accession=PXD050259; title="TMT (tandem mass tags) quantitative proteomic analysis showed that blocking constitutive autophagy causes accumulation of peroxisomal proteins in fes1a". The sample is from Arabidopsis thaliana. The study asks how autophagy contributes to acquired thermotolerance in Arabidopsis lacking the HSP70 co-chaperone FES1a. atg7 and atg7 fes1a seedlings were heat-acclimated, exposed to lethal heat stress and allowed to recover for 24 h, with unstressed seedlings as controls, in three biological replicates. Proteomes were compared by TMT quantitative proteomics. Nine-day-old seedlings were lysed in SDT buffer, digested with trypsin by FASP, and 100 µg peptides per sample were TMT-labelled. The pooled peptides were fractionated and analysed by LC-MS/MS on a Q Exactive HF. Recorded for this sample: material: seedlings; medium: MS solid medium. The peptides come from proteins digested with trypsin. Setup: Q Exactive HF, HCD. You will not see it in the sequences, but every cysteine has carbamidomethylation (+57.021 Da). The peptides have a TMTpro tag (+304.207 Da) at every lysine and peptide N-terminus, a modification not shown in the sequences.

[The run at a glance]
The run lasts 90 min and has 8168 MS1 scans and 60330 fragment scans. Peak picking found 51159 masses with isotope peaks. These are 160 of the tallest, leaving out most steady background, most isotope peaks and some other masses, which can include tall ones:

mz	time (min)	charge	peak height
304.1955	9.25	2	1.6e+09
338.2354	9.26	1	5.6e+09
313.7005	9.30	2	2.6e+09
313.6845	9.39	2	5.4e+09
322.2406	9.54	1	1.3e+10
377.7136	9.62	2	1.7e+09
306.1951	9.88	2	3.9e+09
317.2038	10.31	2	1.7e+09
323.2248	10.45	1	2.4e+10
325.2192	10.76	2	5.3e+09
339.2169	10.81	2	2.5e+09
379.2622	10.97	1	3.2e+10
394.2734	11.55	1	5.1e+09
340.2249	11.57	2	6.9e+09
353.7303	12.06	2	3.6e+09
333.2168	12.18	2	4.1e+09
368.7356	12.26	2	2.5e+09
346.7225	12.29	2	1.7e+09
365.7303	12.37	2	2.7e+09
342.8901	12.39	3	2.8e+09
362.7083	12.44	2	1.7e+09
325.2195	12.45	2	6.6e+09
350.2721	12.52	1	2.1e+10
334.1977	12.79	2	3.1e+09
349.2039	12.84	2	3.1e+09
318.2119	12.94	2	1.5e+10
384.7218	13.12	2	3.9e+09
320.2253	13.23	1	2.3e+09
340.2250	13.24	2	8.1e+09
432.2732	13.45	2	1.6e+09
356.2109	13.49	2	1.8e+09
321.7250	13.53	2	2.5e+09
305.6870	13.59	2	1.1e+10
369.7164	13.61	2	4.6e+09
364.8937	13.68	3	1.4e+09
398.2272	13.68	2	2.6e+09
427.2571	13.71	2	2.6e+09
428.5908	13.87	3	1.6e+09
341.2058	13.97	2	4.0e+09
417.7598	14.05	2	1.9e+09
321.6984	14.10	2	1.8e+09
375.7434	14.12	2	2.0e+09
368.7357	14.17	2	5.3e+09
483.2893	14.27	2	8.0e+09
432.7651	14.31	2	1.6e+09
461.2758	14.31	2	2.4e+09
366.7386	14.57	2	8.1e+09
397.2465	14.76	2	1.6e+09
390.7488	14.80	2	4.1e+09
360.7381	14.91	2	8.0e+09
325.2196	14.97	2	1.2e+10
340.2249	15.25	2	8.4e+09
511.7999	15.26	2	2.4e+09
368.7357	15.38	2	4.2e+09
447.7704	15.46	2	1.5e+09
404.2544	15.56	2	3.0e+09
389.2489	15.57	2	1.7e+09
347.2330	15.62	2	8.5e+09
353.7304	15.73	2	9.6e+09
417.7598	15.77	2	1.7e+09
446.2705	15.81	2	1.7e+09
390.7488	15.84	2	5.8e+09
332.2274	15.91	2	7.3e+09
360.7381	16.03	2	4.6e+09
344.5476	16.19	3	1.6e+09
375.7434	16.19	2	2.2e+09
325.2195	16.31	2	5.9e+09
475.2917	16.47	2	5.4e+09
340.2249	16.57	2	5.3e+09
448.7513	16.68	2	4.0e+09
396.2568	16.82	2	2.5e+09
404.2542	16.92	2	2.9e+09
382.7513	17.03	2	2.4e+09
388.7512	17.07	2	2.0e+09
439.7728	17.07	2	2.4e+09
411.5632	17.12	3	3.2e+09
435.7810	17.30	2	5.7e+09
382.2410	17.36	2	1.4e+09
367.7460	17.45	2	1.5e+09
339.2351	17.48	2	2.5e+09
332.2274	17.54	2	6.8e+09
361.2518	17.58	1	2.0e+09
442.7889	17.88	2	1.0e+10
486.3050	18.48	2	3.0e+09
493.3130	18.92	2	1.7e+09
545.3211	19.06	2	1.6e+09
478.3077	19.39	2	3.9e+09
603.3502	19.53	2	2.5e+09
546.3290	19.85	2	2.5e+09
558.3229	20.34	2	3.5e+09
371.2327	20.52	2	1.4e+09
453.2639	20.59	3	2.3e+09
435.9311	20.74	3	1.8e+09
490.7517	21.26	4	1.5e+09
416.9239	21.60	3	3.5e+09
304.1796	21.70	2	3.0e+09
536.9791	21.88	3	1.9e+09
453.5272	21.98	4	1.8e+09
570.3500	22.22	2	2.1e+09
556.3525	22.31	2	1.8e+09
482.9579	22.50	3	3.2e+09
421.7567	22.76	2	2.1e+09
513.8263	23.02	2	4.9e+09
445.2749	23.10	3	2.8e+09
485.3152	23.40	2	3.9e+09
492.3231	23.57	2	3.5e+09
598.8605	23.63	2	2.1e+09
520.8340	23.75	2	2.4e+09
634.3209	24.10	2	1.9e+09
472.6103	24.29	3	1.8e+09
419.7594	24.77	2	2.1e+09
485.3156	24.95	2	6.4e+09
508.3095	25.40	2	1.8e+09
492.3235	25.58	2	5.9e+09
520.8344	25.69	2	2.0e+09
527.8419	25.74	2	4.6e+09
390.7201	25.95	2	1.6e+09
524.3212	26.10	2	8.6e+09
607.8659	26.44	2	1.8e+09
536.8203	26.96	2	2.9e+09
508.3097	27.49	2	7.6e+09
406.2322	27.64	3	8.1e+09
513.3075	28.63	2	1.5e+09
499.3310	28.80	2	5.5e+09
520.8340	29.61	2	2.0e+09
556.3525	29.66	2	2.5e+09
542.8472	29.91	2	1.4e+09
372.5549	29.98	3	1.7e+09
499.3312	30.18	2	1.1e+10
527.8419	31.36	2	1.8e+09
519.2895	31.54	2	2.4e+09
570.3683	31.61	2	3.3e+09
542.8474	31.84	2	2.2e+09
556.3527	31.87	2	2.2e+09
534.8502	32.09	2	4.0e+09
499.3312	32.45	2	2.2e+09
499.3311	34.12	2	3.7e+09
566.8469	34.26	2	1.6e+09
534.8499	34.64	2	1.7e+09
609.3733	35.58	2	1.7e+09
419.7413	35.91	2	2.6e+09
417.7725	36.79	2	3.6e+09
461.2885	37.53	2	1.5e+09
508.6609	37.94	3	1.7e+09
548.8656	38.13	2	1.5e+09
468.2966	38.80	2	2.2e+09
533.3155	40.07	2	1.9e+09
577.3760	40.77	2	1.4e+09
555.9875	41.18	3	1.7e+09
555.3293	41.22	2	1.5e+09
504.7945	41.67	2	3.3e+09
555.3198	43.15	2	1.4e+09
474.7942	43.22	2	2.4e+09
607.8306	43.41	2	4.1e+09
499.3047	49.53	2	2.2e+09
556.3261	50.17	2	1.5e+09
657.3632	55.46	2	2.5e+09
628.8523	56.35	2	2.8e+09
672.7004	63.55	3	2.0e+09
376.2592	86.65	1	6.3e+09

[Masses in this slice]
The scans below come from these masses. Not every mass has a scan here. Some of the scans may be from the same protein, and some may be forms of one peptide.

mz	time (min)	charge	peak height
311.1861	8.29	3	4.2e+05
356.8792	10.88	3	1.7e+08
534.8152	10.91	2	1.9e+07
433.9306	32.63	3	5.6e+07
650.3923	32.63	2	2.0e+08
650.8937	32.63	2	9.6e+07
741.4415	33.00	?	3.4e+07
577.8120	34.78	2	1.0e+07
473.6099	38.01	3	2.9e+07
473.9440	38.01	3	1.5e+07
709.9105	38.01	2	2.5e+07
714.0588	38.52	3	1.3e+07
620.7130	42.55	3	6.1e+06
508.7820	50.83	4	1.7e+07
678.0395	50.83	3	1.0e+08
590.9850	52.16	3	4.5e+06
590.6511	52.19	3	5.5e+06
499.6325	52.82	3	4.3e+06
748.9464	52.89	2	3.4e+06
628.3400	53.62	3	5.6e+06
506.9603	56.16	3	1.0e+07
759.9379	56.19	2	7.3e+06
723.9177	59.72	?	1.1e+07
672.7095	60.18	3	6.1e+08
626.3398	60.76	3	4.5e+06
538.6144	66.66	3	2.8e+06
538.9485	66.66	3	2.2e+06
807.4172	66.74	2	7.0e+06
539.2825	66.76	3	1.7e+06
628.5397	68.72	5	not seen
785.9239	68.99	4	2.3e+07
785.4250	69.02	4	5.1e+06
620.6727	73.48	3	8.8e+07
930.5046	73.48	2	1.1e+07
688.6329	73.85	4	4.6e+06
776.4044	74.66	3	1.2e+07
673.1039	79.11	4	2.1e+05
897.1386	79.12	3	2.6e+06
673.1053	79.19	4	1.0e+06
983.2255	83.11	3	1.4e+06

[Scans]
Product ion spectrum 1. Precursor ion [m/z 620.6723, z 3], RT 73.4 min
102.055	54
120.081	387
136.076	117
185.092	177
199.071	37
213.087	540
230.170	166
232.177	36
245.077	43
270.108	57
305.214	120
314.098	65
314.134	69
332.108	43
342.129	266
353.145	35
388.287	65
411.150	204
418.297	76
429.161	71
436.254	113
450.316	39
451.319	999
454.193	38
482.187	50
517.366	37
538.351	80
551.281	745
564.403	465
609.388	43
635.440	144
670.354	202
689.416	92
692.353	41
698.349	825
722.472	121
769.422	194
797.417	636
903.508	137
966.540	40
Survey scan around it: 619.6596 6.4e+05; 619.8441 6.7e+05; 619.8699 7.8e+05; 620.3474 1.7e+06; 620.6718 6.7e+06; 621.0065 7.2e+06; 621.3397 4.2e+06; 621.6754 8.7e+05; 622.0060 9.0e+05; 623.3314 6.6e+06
Call: MDFVPDESAIK (confidence 0.99)
Source protein: Small ribosomal subunit protein eS17z (RPS17A, P49205) (or a close relative)
Interpreted peaks:
451.319: y1+
698.349: b3+
551.281: b2+
797.417: b4+
213.087: int PD
564.403: y2+
120.081: immonium F
342.129: int PDE
670.354: a3+
769.422: a4+
185.092: int PD-CO
635.440: y3+
722.472: y4+
305.214: cleaved tag
436.254: b1+
429.161: int PDES
314.098: int DES-H2O
102.055: immonium E
245.077: int DE
332.108: int DES
966.540: y6+

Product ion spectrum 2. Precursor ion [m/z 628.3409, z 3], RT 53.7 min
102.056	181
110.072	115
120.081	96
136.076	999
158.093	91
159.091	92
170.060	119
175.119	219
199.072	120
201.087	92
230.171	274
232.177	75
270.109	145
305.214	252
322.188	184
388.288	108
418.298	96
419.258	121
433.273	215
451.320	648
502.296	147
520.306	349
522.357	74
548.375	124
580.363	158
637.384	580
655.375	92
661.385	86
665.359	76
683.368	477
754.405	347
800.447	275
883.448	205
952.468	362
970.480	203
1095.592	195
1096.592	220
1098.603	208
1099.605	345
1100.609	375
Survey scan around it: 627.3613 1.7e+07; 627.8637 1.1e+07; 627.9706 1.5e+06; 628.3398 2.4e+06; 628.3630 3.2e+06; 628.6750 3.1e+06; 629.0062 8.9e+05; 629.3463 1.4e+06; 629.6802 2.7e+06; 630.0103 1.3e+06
Call: QSYAESIYGEK (confidence 0.99)
Source protein: GDSL esterase/lipase At5g62930 (At5g62930, Q9FM04)
Interpreted peaks:
136.076: immonium Y
451.320: y1+
637.384: y3+
683.368: b3+
952.468: b6-H2O+
520.306: b2+
754.405: b4+
800.447: y4+
305.214: cleaved tag
433.273: b1+
883.448: b5+
970.480: b6+
102.056: immonium E
580.363: y2+
502.296: b2-H2O+
655.375: a3+
201.087: int AE
665.359: b3-H2O+

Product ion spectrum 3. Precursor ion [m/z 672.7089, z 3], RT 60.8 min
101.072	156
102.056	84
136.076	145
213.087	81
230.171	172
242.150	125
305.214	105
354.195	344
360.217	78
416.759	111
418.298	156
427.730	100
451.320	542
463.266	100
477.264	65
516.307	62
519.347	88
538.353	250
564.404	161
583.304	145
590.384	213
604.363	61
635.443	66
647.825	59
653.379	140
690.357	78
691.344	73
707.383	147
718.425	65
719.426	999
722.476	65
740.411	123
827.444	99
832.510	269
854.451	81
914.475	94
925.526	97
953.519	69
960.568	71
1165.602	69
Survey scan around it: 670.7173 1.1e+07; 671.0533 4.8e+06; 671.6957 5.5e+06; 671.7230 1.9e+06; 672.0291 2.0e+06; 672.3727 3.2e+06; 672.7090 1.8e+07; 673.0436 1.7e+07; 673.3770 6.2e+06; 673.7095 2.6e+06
Against scan 1, the neutral mass is about 156.11 Da heavier. Recurring here: scan 1's y1+, y2+, y3+ and y4+. Moved by the same mass: scan 1's b2+ to 707.383 (b3+ here), b3+ to 854.451 (b4+ here), b4+ to 953.519 (b5+ here).
Call: RMDFVPDESAIK (confidence 0.99)
Source protein: Small ribosomal subunit protein eS17z (RPS17A, P49205) (or a close relative)
Interpreted peaks:
451.320: y1+
354.195: b3++
564.404: y2+
707.383: b3+
583.304: b7++
305.214: cleaved tag
427.730: b4++
925.526: a5+
102.056: immonium E
854.451: b4+
690.357: b3-NH3+
691.344: b9++
1165.602: b7+
953.519: b5+
635.443: y3+
722.476: y4+
477.264: b5++
647.825: b8++
Looks chimeric with: ITAELQAASSSDSK (3+, m/z 672.71): b2+ 519.347, y2+ 538.353, b3+ 590.384, y3+ 653.379, b4+ 719.426, y4+ 740.411, y5+ 827.444, b5+ 832.510, y6+ 914.475, b6+ 960.568

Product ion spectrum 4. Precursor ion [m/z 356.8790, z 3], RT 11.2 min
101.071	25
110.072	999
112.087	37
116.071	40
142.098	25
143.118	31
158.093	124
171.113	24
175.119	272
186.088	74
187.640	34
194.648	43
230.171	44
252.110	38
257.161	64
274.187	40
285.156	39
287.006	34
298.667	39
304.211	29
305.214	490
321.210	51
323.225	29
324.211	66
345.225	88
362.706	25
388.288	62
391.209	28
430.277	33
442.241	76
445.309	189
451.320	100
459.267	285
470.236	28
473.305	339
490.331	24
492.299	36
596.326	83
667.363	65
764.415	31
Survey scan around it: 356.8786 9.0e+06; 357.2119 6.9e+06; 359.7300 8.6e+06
Call: PAHNAVR (confidence 0.99)
Source protein: Large ribosomal subunit protein eL15z (RPL15A, O23515) (or a close relative)
Interpreted peaks:
110.072: immonium H
305.214: cleaved tag
473.305: b2+
459.267: y4+
175.119: y1+
445.309: a2+
158.093: y1-NH3+
345.225: y3+
596.326: y5+
442.241: y4-NH3+
186.088: int NA
667.363: y6+
257.161: y2-NH3+
274.187: y2+
285.156: int NAV
298.667: y5++
252.110: int HN
112.087: immonium R-NH3
143.118: int AV-CO
362.706: b4++
171.113: int AV

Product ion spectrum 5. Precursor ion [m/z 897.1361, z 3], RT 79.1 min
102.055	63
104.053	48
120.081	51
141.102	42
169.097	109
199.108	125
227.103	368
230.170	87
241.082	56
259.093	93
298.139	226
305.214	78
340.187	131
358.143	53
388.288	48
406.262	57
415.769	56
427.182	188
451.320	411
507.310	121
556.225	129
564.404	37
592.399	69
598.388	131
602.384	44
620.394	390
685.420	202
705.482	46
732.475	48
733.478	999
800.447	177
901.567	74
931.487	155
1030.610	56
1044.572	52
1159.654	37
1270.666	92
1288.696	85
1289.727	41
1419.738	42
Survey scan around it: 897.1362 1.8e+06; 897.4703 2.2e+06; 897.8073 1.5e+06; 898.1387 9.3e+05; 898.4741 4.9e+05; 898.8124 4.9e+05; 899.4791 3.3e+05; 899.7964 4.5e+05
Call: TTILPAEEEMPEIMDSFK (confidence 0.99)
Source protein: Glutamate--glyoxylate aminotransferase 2 (GGAT2, Q9S7E9)
Interpreted peaks:
733.478: b4+
451.320: y1+
620.394: b3+
227.103: int PE
298.139: int PAE
685.420: y3+
427.182: int PAEE
800.447: y4+
931.487: y5+
340.187: int PEI
598.388: y2+
556.225: int PAEEE
199.108: int PE-CO
507.310: b2+
169.097: int PA
259.093: int EE
1270.666: y8+
1288.696: b9+
305.214: cleaved tag
901.567: b6+
592.399: a3+
102.055: immonium E
406.262: b1+
1030.610: b7+
241.082: int EE-H2O
358.143: int EMP
1044.572: y6+
120.081: immonium F
104.053: immonium M
705.482: a4+
602.384: b3-H2O+
1419.738: b10+
141.102: int PA-CO
1159.654: b8+

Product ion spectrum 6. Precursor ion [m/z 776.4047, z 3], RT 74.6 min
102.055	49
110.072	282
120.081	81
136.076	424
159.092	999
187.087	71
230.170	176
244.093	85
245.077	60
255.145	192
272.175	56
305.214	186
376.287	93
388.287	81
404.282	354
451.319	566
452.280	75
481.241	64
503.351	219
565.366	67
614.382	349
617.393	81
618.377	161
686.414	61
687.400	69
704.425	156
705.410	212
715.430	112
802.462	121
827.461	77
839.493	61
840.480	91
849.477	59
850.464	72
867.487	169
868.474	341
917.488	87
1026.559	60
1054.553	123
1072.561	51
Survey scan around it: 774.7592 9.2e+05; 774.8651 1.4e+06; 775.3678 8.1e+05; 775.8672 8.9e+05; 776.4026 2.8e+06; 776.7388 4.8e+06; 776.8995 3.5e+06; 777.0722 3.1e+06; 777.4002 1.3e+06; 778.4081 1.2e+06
Call: VVN[Deamidated]SYWLNEDSTYK (confidence 0.65); else VVNSYWLN[Deamidated]EDSTYK (confidence 0.15)
Source protein: Large ribosomal subunit protein eL15z (RPL15A, O23515) (or a close relative), if the peptide is right
Interpreted peaks (best match):
159.092: immonium W
451.319: y1+
136.076: immonium Y
404.282: b1+
614.382: y2+
868.474: b5+
503.351: b2+
705.410: b4+
305.214: cleaved tag
618.377: b3+
1054.553: b6+
802.462: y4+
715.430: y3+
376.287: a1+
840.480: a5+
917.488: y5+
244.093: int NE
850.464: b5-H2O+
687.400: b4-H2O+
245.077: int ED
1026.559: a6+
102.055: immonium E

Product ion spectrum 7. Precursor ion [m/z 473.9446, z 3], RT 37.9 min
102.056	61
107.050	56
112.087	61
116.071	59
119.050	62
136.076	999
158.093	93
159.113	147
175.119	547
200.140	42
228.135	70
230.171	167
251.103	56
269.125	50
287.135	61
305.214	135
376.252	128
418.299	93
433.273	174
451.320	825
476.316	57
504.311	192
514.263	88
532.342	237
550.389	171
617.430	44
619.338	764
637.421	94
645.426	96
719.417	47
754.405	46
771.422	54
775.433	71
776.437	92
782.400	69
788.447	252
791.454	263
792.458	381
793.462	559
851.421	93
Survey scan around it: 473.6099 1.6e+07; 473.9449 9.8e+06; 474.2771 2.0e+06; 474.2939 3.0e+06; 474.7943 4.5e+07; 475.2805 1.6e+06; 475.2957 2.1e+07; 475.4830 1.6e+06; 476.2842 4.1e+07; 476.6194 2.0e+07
Call: AGADYSVK selected as M+1 (confidence 0.99)
Source protein: Protein LHCP TRANSLOCATION DEFECT (LTD, Q8VY88)
Interpreted peaks:
136.076: immonium Y
451.320: y1+
619.338: b4+
504.311: b3+
433.273: b2+
550.389: y2+
305.214: cleaved tag
376.252: b1+
637.421: y3+
851.421: b6-H2O+
782.400: b5+
476.316: a3+
251.103: int YS
754.405: a5+

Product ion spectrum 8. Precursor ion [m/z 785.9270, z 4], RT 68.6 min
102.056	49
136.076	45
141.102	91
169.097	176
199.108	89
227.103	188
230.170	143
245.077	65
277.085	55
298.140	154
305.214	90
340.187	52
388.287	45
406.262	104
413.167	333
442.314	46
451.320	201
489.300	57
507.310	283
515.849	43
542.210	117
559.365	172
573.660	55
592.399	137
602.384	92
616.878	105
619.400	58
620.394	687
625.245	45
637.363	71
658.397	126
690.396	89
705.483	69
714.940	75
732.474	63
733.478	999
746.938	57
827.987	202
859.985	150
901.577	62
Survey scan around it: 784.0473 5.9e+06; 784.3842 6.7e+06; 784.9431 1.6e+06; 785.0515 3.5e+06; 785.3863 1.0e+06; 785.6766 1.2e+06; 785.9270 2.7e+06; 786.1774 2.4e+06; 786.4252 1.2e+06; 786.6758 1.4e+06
Call: TTILPAEEEMPEIM[Oxidation]DSFKK selected as M+3 (confidence 0.99)
Source protein: Glutamate--glyoxylate aminotransferase 2 (GGAT2, Q9S7E9)
Interpreted peaks:
733.478: b4+
620.394: b3+
507.310: b2+
827.987: y9-CH4SO++
451.320: y1+
227.103: int PE
169.097: int PA
559.365: y4++
298.140: int PAE
859.985: y9++
592.399: a3+
658.397: y6-CH4SO++
616.878: y5++
406.262: b1+
602.384: b3-H2O+
141.102: int PA-CO
305.214: cleaved tag
199.108: int PE-CO
690.396: y6++
714.940: y7-CH4SO++
705.483: a4+
489.300: b2-H2O+
746.938: y7++
573.660: y9+++
340.187: int PEI
102.056: immonium E
442.314: y2++
515.849: y3++

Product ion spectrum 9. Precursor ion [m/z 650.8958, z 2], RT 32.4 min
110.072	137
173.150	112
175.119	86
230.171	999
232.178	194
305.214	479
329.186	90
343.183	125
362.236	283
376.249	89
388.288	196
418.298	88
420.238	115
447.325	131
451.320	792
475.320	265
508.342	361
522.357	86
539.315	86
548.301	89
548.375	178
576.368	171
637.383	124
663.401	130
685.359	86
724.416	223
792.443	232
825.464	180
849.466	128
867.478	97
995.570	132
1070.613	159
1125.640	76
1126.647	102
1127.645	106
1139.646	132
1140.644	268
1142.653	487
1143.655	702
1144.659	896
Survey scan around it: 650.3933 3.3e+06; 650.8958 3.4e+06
Call: GLTSEGK selected as M+1 (confidence 0.99)
Source protein: Large ribosomal subunit protein eL15z (RPL15A, O23515) (or a close relative)
Interpreted peaks:
451.320: y1+
305.214: cleaved tag
508.342: y2+
362.236: b1+
475.320: b2+
792.443: b5+
724.416: y4+
825.464: y5+
548.375: a3+
576.368: b3+
447.325: a2+
663.401: b4+
849.466: b6+
637.383: y3+

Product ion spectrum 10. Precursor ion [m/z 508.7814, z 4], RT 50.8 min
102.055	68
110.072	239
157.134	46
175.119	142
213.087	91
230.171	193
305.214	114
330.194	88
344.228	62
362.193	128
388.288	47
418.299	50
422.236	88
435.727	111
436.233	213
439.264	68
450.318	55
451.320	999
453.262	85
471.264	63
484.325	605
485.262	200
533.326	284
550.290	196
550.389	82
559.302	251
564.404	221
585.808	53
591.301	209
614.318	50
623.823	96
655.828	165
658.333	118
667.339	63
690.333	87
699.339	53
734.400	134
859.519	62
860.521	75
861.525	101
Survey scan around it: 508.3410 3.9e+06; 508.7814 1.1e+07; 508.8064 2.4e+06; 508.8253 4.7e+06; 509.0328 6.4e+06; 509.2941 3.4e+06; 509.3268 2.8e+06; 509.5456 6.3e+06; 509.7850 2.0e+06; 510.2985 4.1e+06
Compared with scan 3, the neutral mass is about 15.99 Da heavier. Shared peaks include that scan's y1+ and y2+. Shifted by that mass, divided by the ion's charge: scan 3's b3++ to 362.193, b4++ to 435.727, b5++ to 485.262, b7++ to 591.301, b8++ to 655.828.
Call: RM[Oxidation]DFVPDESAIK (confidence 0.99)
Source protein: Small ribosomal subunit protein eS17z (RPS17A, P49205) (or a close relative)
Interpreted peaks:
451.320: y1+
564.404: y2+
591.301: b7++
485.262: b5++
655.828: b8++
362.193: b3++
305.214: cleaved tag
435.727: b4++
690.333: b9-H2O++
102.055: immonium E
699.339: b9++

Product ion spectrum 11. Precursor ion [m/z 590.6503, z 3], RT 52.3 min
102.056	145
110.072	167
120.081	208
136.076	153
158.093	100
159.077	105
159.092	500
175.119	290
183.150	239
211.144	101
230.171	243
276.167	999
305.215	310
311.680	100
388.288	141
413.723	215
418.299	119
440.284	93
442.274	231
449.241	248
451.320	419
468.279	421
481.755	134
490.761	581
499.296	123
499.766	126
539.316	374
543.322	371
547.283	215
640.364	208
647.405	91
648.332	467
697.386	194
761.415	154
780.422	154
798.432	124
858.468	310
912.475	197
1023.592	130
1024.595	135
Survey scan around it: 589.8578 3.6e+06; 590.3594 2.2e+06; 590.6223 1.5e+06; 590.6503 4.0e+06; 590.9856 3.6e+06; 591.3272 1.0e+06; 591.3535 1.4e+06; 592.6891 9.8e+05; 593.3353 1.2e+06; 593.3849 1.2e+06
Call: YATGTNPLTGVDTR (confidence 0.99)
Source protein: Thylakoid lumenal protein TL20.3, chloroplastic (TL20.3, Q8H1Q1)
Interpreted peaks:
276.167: y2+
648.332: y6+
468.279: b1+
539.316: b2+
858.468: y8+
305.215: cleaved tag
175.119: y1+
183.150: int PL-CO
547.283: y5+
640.364: b3+
912.475: b6+
697.386: b4+
780.422: b5-H2O+
761.415: y7+
136.076: immonium Y
798.432: b5+
159.077: int TG
211.144: int PL
158.093: y1-NH3+
440.284: a1+

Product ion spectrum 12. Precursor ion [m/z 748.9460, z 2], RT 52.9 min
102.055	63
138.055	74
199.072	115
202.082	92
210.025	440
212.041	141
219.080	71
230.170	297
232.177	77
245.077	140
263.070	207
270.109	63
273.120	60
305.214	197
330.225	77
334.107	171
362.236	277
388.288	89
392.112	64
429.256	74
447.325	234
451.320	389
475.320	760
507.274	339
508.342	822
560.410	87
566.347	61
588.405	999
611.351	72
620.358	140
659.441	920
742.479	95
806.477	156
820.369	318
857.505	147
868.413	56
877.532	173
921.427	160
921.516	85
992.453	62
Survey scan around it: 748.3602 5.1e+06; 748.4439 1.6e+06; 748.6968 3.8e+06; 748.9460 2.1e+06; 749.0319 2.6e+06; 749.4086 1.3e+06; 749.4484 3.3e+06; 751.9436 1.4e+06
Call: SDIPTIDK (confidence 0.90)
Source protein: Autophagy-related protein 8f (ATG8F, Q8VYK7)
Interpreted peaks:
451.320: y1+
507.274: b2+
305.214: cleaved tag
877.532: y5+
620.358: b3+
566.347: y2+

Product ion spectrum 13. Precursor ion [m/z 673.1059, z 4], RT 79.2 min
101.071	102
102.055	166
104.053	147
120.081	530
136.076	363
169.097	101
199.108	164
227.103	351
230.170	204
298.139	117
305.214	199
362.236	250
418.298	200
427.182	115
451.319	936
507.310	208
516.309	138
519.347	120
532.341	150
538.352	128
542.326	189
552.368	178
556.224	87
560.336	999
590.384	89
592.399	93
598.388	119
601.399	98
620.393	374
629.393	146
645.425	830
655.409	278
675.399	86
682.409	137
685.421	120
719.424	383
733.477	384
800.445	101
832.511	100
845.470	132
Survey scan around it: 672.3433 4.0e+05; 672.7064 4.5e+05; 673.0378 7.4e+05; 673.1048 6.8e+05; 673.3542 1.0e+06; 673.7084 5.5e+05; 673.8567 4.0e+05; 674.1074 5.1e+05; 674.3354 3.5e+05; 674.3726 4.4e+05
The same neutral mass as scan 5, in a different charge state and at about the same time. The peaks in common include scan 5's b2+, b3+, b4+, y1+, y2+, y3+ and y4+.
Call: TTILPAEEEMPEIMDSFK (confidence 0.90)
Source protein: Glutamate--glyoxylate aminotransferase 2 (GGAT2, Q9S7E9)
Interpreted peaks:
451.319: y1+
120.081: immonium F
733.477: b4+
620.393: b3+
507.310: b2+
305.214: cleaved tag
102.055: immonium E
104.053: immonium M
685.421: y3+
598.388: y2+
298.139: int PAE
427.182: int PAEE
800.445: y4+
592.399: a3+
556.224: int PAEEE

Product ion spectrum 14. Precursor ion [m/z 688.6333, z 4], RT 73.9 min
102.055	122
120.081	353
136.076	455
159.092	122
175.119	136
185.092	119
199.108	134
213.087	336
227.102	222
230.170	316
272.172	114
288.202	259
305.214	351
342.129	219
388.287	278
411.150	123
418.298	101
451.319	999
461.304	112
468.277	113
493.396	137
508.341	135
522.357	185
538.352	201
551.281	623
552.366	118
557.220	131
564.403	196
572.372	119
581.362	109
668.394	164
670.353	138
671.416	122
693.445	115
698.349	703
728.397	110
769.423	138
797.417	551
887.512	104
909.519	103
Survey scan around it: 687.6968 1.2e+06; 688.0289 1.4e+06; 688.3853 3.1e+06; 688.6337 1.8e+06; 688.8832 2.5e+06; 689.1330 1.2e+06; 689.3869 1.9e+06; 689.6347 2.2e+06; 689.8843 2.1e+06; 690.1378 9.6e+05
Call: MDFVPDESAIKTDEIK selected as M+1 (confidence 0.99)
Source protein: Small ribosomal subunit protein eS17z (RPS17A, P49205) (or a close relative)
Interpreted peaks:
451.319: y1+
698.349: b3+
551.281: b2+
797.417: b4+
120.081: immonium F
305.214: cleaved tag
213.087: int PD
342.129: int PDE
564.403: y2+
769.423: a4+
670.353: a3+
102.055: immonium E
671.416: y6++
185.092: int PD-CO
693.445: y3+
909.519: y5+

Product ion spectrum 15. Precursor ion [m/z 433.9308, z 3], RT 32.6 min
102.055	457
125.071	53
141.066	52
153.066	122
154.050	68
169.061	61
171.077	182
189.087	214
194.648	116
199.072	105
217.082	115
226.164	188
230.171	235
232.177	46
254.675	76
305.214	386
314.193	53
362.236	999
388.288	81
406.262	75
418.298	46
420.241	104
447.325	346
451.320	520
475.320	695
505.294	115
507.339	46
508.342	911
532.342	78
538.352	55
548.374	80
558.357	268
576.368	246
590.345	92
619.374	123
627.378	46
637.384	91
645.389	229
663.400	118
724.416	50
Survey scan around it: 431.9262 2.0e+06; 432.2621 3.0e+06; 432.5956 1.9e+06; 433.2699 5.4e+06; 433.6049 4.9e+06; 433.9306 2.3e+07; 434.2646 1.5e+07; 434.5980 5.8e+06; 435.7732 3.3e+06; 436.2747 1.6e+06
Call: GLTSEGK (confidence 0.99)
Source protein: Large ribosomal subunit protein eL15z (RPL15A, O23515) (or a close relative)
Interpreted peaks:
362.236: b1+
508.342: y2+
475.320: b2+
451.320: y1+
102.055: immonium E
305.214: cleaved tag
447.325: a2+
558.357: b3-H2O+
576.368: b3+
645.389: b4-H2O+
189.087: int TS
226.164: y1++
171.077: int TS-H2O
619.374: y3-H2O+
663.400: b4+
217.082: int SE
199.072: int SE-H2O
637.384: y3+
548.374: a3+
254.675: y2++
724.416: y4+

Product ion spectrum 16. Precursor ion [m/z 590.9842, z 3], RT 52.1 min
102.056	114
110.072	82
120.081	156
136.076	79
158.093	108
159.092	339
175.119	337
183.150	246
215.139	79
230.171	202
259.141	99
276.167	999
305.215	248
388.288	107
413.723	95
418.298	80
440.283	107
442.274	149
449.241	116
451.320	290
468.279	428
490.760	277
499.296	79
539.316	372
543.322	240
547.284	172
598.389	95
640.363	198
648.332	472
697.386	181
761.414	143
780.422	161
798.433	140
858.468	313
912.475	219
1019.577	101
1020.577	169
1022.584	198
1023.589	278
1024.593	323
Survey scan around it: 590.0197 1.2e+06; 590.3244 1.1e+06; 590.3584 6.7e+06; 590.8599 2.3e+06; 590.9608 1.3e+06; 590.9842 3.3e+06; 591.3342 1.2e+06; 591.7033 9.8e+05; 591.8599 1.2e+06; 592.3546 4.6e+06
Call: YATGTNPLTGVDTR selected as M+1 (confidence 0.99)
Source protein: Thylakoid lumenal protein TL20.3, chloroplastic (TL20.3, Q8H1Q1)
Interpreted peaks:
276.167: y2+
648.332: y6+
468.279: b1+
539.316: b2+
175.119: y1+
858.468: y8+
305.215: cleaved tag
912.475: b6+
640.363: b3+
697.386: b4+
547.284: y5+
780.422: b5-H2O+
761.414: y7+
798.433: b5+
158.093: y1-NH3+
440.283: a1+
259.141: y2-NH3+
136.076: immonium Y
215.139: int LT

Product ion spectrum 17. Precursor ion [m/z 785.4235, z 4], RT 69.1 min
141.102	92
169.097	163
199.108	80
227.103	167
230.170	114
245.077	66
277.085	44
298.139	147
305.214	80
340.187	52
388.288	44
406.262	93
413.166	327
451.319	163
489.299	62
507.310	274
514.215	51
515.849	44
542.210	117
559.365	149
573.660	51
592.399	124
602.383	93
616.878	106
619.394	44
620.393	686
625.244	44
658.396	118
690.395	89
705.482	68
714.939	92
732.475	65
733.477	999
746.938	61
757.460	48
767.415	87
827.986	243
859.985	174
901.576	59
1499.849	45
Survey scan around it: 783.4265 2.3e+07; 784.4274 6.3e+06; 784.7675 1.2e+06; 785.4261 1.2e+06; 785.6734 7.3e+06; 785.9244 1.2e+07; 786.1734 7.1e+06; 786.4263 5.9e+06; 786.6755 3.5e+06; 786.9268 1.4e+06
Call: TTILPAEEEMPEIM[Oxidation]DSFKK selected as M+1 (confidence 0.90)
Source protein: Glutamate--glyoxylate aminotransferase 2 (GGAT2, Q9S7E9)
Interpreted peaks:
733.477: b4+
620.393: b3+
507.310: b2+
827.986: y9-CH4SO++
859.985: y9++
227.103: int PE
169.097: int PA
451.319: y1+
559.365: y4++
298.139: int PAE
592.399: a3+
658.396: y6-CH4SO++
616.878: y5++
602.383: b3-H2O+
406.262: b1+
714.939: y7-CH4SO++
141.102: int PA-CO
690.395: y6++
199.108: int PE-CO
305.214: cleaved tag
705.482: a4+
489.299: b2-H2O+
746.938: y7++
901.576: b6+
340.187: int PEI
573.660: y9+++
515.849: y3++

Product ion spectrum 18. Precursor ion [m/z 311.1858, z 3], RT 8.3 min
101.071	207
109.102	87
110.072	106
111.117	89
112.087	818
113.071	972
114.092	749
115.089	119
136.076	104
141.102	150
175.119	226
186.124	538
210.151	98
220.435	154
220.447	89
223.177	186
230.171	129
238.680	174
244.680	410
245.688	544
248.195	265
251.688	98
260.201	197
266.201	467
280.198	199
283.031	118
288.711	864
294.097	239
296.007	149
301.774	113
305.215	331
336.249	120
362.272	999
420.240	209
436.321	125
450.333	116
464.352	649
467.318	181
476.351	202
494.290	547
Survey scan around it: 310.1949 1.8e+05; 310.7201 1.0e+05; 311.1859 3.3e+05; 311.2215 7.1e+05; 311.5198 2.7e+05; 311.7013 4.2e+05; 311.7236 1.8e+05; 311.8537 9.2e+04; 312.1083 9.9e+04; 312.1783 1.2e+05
Call: none found

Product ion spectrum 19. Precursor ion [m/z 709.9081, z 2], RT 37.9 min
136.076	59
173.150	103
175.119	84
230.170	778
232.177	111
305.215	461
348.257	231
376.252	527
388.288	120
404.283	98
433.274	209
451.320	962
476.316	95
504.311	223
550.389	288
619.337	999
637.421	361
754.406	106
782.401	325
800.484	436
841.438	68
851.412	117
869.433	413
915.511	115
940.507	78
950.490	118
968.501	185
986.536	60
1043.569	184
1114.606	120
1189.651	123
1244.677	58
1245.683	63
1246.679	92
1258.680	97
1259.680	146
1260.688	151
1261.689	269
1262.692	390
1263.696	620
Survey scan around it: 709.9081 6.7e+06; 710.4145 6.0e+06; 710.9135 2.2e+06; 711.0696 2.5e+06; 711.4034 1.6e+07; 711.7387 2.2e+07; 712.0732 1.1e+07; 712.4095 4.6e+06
Call: AGADYSVK (confidence 0.99)
Source protein: Protein LHCP TRANSLOCATION DEFECT (LTD, Q8VY88)
Interpreted peaks:
619.337: b4+
451.320: y1+
376.252: b1+
305.215: cleaved tag
800.484: y4+
869.433: b6+
637.421: y3+
782.401: b5+
550.389: y2+
348.257: a1+
504.311: b3+
433.274: b2+
968.501: b7+
1043.569: y7+
950.490: b7-H2O+
915.511: y5+
754.406: a5+
476.316: a3+
940.507: a7+
841.438: a6+
136.076: immonium Y

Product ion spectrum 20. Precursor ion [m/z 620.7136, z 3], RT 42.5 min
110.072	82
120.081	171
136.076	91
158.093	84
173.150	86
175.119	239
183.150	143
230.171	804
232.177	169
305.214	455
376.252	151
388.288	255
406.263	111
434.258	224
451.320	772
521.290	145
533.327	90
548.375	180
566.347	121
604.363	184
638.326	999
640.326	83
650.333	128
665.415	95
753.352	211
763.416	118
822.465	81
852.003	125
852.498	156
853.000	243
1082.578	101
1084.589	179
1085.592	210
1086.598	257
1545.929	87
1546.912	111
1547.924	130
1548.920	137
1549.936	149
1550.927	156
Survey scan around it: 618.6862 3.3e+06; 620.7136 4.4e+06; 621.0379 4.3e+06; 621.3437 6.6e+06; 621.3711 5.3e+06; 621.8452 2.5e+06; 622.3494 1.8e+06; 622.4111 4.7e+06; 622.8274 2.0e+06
Call: TDEIKVDK (confidence 0.99)
Source protein: Small ribosomal subunit protein eS17z (RPS17A, P49205) (or a close relative)
Interpreted peaks:
451.320: y1+
305.214: cleaved tag
521.290: b2+
650.333: b3+
566.347: y2+
763.416: b4+
406.263: b1+
665.415: y3+

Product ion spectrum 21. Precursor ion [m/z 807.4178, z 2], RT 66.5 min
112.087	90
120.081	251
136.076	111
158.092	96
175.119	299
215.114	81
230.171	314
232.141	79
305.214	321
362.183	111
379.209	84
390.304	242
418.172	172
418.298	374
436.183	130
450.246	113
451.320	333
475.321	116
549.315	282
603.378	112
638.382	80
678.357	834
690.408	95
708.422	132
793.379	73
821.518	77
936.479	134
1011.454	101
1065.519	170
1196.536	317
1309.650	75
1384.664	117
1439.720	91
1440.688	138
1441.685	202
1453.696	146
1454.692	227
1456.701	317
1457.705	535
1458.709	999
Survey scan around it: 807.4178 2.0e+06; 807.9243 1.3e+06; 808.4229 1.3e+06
Call: IGQSMDEVAFGR (confidence 0.99)
Source protein: hypothetical protein (AT9943_LOCUS21057, A0A7G2FHN1)
Interpreted peaks:
678.357: y6+
418.298: b1+
305.214: cleaved tag
1196.536: y11+
175.119: y1+
549.315: y5+
120.081: immonium F
390.304: a1+
1065.519: b7+
936.479: b6+
475.321: b2+
450.246: y4+
603.378: b3+
362.183: y3-NH3+
1011.454: y9+
158.092: y1-NH3+
690.408: b4+
1439.720: b11+
112.087: immonium R-NH3
379.209: y3+
215.114: y2-NH3+
232.141: y2+
793.379: y7+

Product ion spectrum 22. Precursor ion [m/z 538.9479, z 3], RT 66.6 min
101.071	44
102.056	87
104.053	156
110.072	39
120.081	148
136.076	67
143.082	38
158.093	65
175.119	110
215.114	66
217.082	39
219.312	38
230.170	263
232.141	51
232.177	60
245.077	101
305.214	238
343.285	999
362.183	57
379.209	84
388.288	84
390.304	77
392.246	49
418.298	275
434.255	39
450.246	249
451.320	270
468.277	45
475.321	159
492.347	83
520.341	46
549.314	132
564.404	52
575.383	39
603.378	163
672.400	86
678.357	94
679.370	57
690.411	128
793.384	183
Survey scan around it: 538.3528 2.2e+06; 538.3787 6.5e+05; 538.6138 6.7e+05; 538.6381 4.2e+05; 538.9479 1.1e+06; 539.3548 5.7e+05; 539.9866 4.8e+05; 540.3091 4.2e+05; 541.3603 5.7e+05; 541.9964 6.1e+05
Call: IGQSMDEVAFGR selected as M+1 (confidence 0.99)
Source protein: hypothetical protein (AT9943_LOCUS21057, A0A7G2FHN1)
Interpreted peaks:
418.298: b1+
450.246: y4+
305.214: cleaved tag
793.384: y7+
603.378: b3+
475.321: b2+
104.053: immonium M
120.081: immonium F
549.314: y5+
690.411: b4+
175.119: y1+
245.077: int DE
678.357: y6+
102.056: immonium E
672.400: b4-H2O+
379.209: y3+
390.304: a1+
215.114: y2-NH3+
158.093: y1-NH3+
362.183: y3-NH3+
232.141: y2+
101.071: immonium Q
575.383: a3+
217.082: int DE-CO

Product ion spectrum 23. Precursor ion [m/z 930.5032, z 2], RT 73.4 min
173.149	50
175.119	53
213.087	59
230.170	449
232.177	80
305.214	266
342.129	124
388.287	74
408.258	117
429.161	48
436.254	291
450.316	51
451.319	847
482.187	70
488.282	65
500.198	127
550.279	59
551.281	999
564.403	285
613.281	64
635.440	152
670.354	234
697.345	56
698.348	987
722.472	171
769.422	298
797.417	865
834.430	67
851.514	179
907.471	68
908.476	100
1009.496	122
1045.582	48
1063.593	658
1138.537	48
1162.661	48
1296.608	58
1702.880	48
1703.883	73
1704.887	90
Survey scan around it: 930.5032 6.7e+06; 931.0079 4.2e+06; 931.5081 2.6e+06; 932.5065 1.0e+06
Same neutral mass as scan 1, in a different charge state and at about the same time. Shared peaks include that scan's b1+, b2+, b3+, b4+, y1+, y2+, y3+ and y4+.
Call: MDFVPDESAIK (confidence 0.99)
Source protein: Small ribosomal subunit protein eS17z (RPS17A, P49205) (or a close relative)
Interpreted peaks:
551.281: b2+
698.348: b3+
797.417: b4+
451.319: y1+
1063.593: y7+
769.422: a4+
436.254: b1+
564.403: y2+
305.214: cleaved tag
670.354: a3+
851.514: y5+
722.472: y4+
635.440: y3+
500.198: int PDESA
342.129: int PDE
1009.496: b6+
408.258: a1+
613.281: int PDESAI
213.087: int PD
1296.608: b9+
429.161: int PDES
1162.661: y8+
1138.537: b7+
1045.582: y7-H2O+

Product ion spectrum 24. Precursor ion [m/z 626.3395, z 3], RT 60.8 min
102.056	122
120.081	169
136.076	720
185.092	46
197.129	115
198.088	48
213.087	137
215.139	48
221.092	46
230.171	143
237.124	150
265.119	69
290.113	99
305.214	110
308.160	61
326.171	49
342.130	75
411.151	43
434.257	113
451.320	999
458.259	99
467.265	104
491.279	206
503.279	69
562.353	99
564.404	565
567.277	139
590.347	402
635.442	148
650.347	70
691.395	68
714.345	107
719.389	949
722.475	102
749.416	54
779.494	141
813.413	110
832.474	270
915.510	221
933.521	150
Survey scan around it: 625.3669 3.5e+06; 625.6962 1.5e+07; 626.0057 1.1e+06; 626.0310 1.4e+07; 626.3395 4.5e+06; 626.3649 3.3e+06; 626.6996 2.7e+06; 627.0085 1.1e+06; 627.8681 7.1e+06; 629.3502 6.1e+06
Call: M[Oxidation]DFVPDESAIK selected as M+1 (confidence 0.99)
Source protein: Small ribosomal subunit protein eS17z (RPS17A, P49205) (or a close relative)
Interpreted peaks:
451.320: y1+
564.404: y2+
120.081: immonium F
635.442: y3+
567.277: b2+
102.056: immonium E
305.214: cleaved tag
813.413: b4+
714.345: b3+
722.475: y4+
342.130: int PDE
650.347: b3-CH4SO+
503.279: b2-CH4SO+
749.416: b4-CH4SO+

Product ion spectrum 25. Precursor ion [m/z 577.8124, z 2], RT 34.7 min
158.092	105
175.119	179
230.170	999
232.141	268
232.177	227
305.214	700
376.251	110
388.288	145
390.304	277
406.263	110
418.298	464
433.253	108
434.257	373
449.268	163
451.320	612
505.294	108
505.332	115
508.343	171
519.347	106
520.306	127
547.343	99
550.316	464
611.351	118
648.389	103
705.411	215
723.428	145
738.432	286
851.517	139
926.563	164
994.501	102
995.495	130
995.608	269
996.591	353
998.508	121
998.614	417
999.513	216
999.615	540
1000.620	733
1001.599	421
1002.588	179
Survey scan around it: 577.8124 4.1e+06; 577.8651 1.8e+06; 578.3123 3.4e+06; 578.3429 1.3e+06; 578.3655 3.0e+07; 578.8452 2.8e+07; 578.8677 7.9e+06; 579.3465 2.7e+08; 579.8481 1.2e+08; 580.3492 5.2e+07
Call: LSASMEGR (confidence 0.55)
Source protein: Peroxisomal OPC-8:0-CoA ligase 1 (4CLL5, Q84P21), if the peptide is right
Interpreted peaks:
305.214: cleaved tag
418.298: b1+
390.304: a1+
232.141: y2+
175.119: y1+
505.332: b2+
158.092: y1-NH3+

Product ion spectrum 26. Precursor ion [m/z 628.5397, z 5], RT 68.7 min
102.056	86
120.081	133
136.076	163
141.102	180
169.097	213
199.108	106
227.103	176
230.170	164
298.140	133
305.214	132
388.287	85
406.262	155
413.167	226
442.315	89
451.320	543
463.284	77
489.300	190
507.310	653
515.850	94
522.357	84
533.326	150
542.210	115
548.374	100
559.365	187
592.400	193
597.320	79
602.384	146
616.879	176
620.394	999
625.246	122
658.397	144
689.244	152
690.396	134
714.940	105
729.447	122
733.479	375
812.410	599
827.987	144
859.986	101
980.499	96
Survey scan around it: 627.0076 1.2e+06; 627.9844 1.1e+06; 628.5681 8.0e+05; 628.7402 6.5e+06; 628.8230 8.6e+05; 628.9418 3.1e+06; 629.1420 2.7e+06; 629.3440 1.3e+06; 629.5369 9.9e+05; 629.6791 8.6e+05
Call: TTILPAEEEMPEIM[Oxidation]DSFKK selected as M+1 (confidence 0.90)
Source protein: Glutamate--glyoxylate aminotransferase 2 (GGAT2, Q9S7E9)
Interpreted peaks:
620.394: b3+
507.310: b2+
451.320: y1+
733.479: b4+
169.097: int PA
592.400: a3+
489.300: b2-H2O+
559.365: y4++
141.102: int PA-CO
227.103: int PE
616.879: y5++
406.262: b1+
602.384: b3-H2O+
658.397: y6-CH4SO++
827.987: y9-CH4SO++
690.396: y6++
120.081: immonium F
298.140: int PAE
305.214: cleaved tag
199.108: int PE-CO
859.986: y9++
515.850: y3++
442.315: y2++
102.056: immonium E

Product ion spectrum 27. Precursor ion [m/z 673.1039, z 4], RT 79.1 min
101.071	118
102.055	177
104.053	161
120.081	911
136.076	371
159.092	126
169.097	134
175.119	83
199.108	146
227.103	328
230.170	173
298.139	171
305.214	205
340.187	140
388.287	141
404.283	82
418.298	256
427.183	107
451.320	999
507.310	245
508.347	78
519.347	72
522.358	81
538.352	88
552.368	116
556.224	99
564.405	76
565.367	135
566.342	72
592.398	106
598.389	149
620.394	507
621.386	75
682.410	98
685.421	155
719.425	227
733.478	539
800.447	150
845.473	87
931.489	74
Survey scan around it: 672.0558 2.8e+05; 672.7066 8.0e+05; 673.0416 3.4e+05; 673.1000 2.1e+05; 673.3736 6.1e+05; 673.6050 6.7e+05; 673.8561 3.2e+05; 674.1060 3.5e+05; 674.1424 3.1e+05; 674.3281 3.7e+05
The same neutral mass as scan 5, in a different charge state and at about the same time. Recurring here: that scan's b2+, b3+, b4+, y1+, y2+, y3+, y4+ and y5+.
Call: TTILPAEEEMPEIMDSFK (confidence 0.90)
Source protein: Glutamate--glyoxylate aminotransferase 2 (GGAT2, Q9S7E9)
Interpreted peaks:
451.320: y1+
120.081: immonium F
733.478: b4+
620.394: b3+
227.103: int PE
507.310: b2+
305.214: cleaved tag
102.055: immonium E
298.139: int PAE
104.053: immonium M
685.421: y3+
800.447: y4+
598.389: y2+
199.108: int PE-CO
340.187: int PEI
169.097: int PA
427.183: int PAEE
592.398: a3+
556.224: int PAEEE
931.489: y5+

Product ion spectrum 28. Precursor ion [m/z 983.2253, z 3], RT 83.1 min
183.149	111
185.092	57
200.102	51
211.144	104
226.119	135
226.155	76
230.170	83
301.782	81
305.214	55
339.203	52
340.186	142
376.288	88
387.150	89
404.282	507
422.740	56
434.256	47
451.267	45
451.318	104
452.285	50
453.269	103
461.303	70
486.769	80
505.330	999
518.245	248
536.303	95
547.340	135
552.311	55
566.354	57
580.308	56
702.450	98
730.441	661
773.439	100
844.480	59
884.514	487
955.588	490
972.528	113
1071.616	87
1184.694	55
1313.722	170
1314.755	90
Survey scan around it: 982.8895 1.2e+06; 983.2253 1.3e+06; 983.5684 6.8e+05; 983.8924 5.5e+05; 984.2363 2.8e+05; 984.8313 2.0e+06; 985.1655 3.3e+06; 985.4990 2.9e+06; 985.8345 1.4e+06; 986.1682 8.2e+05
Call: ELPEAQVLEPIAGIPLEILVPSSDI selected as M+1 (confidence 0.90)
Source protein: Metallo-hydrolase/oxidoreductase superfamily protein (T3M22.5, Q9C535)
Interpreted peaks:
518.245: y5+
1313.722: b9+
547.340: b2+
972.528: b6+
773.439: b4+
1071.616: b7+
844.480: b5+
305.214: cleaved tag
1184.694: b8+
434.256: b1+

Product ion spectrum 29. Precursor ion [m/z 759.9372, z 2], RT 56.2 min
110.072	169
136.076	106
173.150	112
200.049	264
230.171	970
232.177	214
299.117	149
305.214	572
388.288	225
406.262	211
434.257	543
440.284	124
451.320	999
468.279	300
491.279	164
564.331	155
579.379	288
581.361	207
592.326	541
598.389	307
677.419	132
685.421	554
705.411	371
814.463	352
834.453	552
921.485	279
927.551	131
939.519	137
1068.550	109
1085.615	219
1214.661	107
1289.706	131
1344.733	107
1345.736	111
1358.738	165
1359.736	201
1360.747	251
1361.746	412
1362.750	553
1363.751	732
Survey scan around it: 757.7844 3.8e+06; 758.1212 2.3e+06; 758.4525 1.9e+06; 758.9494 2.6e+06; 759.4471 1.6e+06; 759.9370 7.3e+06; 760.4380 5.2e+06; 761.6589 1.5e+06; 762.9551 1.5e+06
Call: EGTIESFK (confidence 0.99)
Source protein: Metallo-hydrolase/oxidoreductase superfamily protein (T3M22.5, Q9C535)
Interpreted peaks:
451.320: y1+
305.214: cleaved tag
685.421: y3+
834.453: b5+
434.257: b1+
592.326: b3+
705.411: b4+
814.463: y4+
598.389: y2+
921.485: b6+
1085.615: y7+
406.262: a1+
581.361: y2-NH3+
491.279: b2+
564.331: a3+
677.419: a4+
927.551: y5+
1068.550: b7+

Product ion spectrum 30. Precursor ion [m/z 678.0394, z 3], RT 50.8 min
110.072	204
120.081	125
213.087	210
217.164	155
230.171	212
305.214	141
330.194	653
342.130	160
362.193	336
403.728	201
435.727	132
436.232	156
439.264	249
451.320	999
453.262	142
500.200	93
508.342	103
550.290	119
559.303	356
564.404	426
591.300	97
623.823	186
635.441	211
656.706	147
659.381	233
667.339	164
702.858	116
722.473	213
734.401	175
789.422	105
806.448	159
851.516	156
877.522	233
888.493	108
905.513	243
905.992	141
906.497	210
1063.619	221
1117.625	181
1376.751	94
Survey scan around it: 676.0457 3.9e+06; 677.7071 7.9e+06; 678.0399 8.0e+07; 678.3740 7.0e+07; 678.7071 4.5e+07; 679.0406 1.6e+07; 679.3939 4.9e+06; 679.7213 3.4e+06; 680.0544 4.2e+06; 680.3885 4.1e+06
Same neutral mass as scan 10, at another charge and at about the same time. Shared peaks include that scan's b3++, b4++, b7++, y1+ and y2+.
Call: RM[Oxidation]DFVPDESAIK (confidence 0.99)
Source protein: Small ribosomal subunit protein eS17z (RPS17A, P49205) (or a close relative)
Interpreted peaks:
451.320: y1+
564.404: y2+
362.193: b3++
905.513: b5-CH4SO+
659.381: b3-CH4SO+
722.473: y4+
635.441: y3+
342.130: int PDE
806.448: b4-CH4SO+
851.516: y5+
656.706: p-CH4SO+++
305.214: cleaved tag
435.727: b4++
120.081: immonium F
591.300: b7++
500.200: int PDESA

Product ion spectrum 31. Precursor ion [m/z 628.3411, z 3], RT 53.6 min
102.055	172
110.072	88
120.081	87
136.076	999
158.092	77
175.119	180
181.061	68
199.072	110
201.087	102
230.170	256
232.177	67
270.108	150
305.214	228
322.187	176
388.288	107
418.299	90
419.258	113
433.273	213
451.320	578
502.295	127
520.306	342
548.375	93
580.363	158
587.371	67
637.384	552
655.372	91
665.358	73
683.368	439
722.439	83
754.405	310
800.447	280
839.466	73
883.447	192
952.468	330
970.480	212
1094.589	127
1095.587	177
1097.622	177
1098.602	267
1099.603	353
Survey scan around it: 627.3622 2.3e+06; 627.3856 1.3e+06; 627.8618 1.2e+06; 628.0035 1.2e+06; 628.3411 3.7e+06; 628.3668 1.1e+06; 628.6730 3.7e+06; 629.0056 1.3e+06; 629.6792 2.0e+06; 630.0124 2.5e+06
Same precursor as scan 2 and at about the same time. The peaks in common include that scan's b3+, b4+, b5+, b6+, y1+, y2+, y3+ and y4+.
Call: QSYAESIYGEK (confidence 0.99)
Source protein: GDSL esterase/lipase At5g62930 (At5g62930, Q9FM04)
Interpreted peaks:
136.076: immonium Y
451.320: y1+
637.384: y3+
683.368: b3+
520.306: b2+
952.468: b6-H2O+
754.405: b4+
800.447: y4+
305.214: cleaved tag
433.273: b1+
970.480: b6+
883.447: b5+
102.055: immonium E
580.363: y2+
502.295: b2-H2O+
201.087: int AE
655.372: a3+
665.358: b3-H2O+

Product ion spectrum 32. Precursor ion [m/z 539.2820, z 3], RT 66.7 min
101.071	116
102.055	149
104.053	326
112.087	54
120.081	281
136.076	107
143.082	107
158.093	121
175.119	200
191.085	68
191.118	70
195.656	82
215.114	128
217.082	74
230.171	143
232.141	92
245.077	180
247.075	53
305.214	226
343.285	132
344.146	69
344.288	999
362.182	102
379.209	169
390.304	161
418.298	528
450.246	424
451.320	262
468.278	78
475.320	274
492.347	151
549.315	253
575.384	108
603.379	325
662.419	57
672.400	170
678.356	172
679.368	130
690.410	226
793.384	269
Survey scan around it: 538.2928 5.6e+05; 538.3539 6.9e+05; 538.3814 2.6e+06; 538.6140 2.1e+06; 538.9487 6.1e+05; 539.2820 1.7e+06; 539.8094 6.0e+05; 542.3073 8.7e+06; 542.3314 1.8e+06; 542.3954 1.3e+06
Call: IGQSMDEVAFGR selected as M+2 (confidence 0.99)
Source protein: hypothetical protein (AT9943_LOCUS21057, A0A7G2FHN1)
Interpreted peaks:
418.298: b1+
450.246: y4+
104.053: immonium M
603.379: b3+
120.081: immonium F
475.320: b2+
793.384: y7+
549.315: y5+
305.214: cleaved tag
690.410: b4+
175.119: y1+
245.077: int DE
678.356: y6+
672.400: b4-H2O+
379.209: y3+
390.304: a1+
102.055: immonium E
215.114: y2-NH3+
158.093: y1-NH3+
101.071: immonium Q
575.384: a3+
362.182: y3-NH3+
232.141: y2+
217.082: int DE-CO
344.146: int DEV
662.419: a4+
112.087: immonium R-NH3
247.075: int MD

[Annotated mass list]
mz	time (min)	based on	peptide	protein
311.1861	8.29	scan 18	not assigned	-
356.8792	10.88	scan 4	PAHNAVR	RPL15A (or a close relative)
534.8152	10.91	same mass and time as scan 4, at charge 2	PAHNAVR	RPL15A (or a close relative)
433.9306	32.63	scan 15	GLTSEGK	RPL15A (or a close relative)
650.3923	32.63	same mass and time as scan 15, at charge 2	GLTSEGK	RPL15A (or a close relative)
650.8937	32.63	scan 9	GLTSEGK selected as M+1	RPL15A (or a close relative)
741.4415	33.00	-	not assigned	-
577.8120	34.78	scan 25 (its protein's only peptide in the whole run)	LSASMEGR (uncertain)	4CLL5, if the peptide is right (rests on one peptide)
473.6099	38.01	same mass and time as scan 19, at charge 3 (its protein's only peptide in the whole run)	AGADYSVK	LTD (rests on one peptide)
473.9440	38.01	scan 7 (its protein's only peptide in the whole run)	AGADYSVK selected as M+1	LTD (rests on one peptide)
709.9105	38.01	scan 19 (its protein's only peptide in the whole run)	AGADYSVK	LTD (rests on one peptide)
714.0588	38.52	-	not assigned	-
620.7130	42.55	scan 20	TDEIKVDK	RPS17A (or a close relative)
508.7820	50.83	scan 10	RM[Oxidation]DFVPDESAIK	RPS17A (or a close relative)
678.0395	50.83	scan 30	RM[Oxidation]DFVPDESAIK	RPS17A (or a close relative)
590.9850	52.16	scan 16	YATGTNPLTGVDTR selected as M+1	TL20.3
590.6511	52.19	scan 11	YATGTNPLTGVDTR	TL20.3
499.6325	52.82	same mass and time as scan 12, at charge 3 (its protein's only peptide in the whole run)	SDIPTIDK	ATG8F (rests on one peptide)
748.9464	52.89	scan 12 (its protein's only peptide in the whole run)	SDIPTIDK	ATG8F (rests on one peptide)
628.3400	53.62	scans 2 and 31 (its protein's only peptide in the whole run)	QSYAESIYGEK	At5g62930 (rests on one peptide)
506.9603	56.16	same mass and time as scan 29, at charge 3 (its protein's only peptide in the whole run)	EGTIESFK	T3M22.5 (rests on one peptide)
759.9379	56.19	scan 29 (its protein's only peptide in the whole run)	EGTIESFK	T3M22.5 (rests on one peptide)
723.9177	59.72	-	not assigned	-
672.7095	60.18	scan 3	RMDFVPDESAIK	RPS17A (or a close relative)
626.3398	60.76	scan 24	M[Oxidation]DFVPDESAIK selected as M+1	RPS17A (or a close relative)
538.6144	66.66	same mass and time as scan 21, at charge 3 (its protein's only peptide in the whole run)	IGQSMDEVAFGR	hypothetical protein (A0A7G2FHN1) (rests on one peptide)
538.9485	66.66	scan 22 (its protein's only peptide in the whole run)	IGQSMDEVAFGR selected as M+1	hypothetical protein (A0A7G2FHN1) (rests on one peptide)
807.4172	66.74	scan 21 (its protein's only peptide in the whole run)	IGQSMDEVAFGR	hypothetical protein (A0A7G2FHN1) (rests on one peptide)
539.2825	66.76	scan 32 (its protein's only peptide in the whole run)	IGQSMDEVAFGR selected as M+2	hypothetical protein (A0A7G2FHN1) (rests on one peptide)
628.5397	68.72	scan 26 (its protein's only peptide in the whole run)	TTILPAEEEMPEIM[Oxidation]DSFKK selected as M+1	GGAT2 (rests on one peptide)
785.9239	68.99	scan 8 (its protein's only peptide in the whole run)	TTILPAEEEMPEIM[Oxidation]DSFKK selected as M+3	GGAT2 (rests on one peptide)
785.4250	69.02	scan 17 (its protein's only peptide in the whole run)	TTILPAEEEMPEIM[Oxidation]DSFKK selected as M+1	GGAT2 (rests on one peptide)
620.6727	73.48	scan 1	MDFVPDESAIK	RPS17A (or a close relative)
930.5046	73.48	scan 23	MDFVPDESAIK	RPS17A (or a close relative)
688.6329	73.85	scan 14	MDFVPDESAIKTDEIK selected as M+1	RPS17A (or a close relative)
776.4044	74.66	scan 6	VVN[Deamidated]SYWLNEDSTYK (uncertain)	RPL15A (or a close relative), if the peptide is right
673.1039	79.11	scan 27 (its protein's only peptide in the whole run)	TTILPAEEEMPEIMDSFK	GGAT2 (rests on one peptide)
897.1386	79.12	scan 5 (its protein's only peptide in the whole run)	TTILPAEEEMPEIMDSFK	GGAT2 (rests on one peptide)
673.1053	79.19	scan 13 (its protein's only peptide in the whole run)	TTILPAEEEMPEIMDSFK	GGAT2 (rests on one peptide)
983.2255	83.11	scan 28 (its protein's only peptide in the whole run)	ELPEAQVLEPIAGIPLEILVPSSDI selected as M+1	T3M22.5 (rests on one peptide)

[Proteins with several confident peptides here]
- Scans 1, 3, 10, 14, 20, 23, 24 and 30: 4 peptides of Small ribosomal subunit protein eS17z (RPS17A, P49205). These scans cover residues 81-100 of its 141 residues. Each could also come from a close relative.
- Scans 4, 9 and 15: 2 peptides of Large ribosomal subunit protein eL15z (RPL15A, O23515). These scans cover residues 137-143 and 163-169 of its 204 residues. Each could also come from a close relative. Scan 6 may belong here too.
- Scans 5, 8, 13, 17, 26 and 27: 2 peptides of Glutamate--glyoxylate aminotransferase 2 (GGAT2, Q9S7E9). These scans cover residues 445-463 of its 481 residues.
- Scans 28 and 29: 2 peptides of Metallo-hydrolase/oxidoreductase superfamily protein (T3M22.5, Q9C535). These scans cover residues 313-320 and 326-350 of its 350 residues.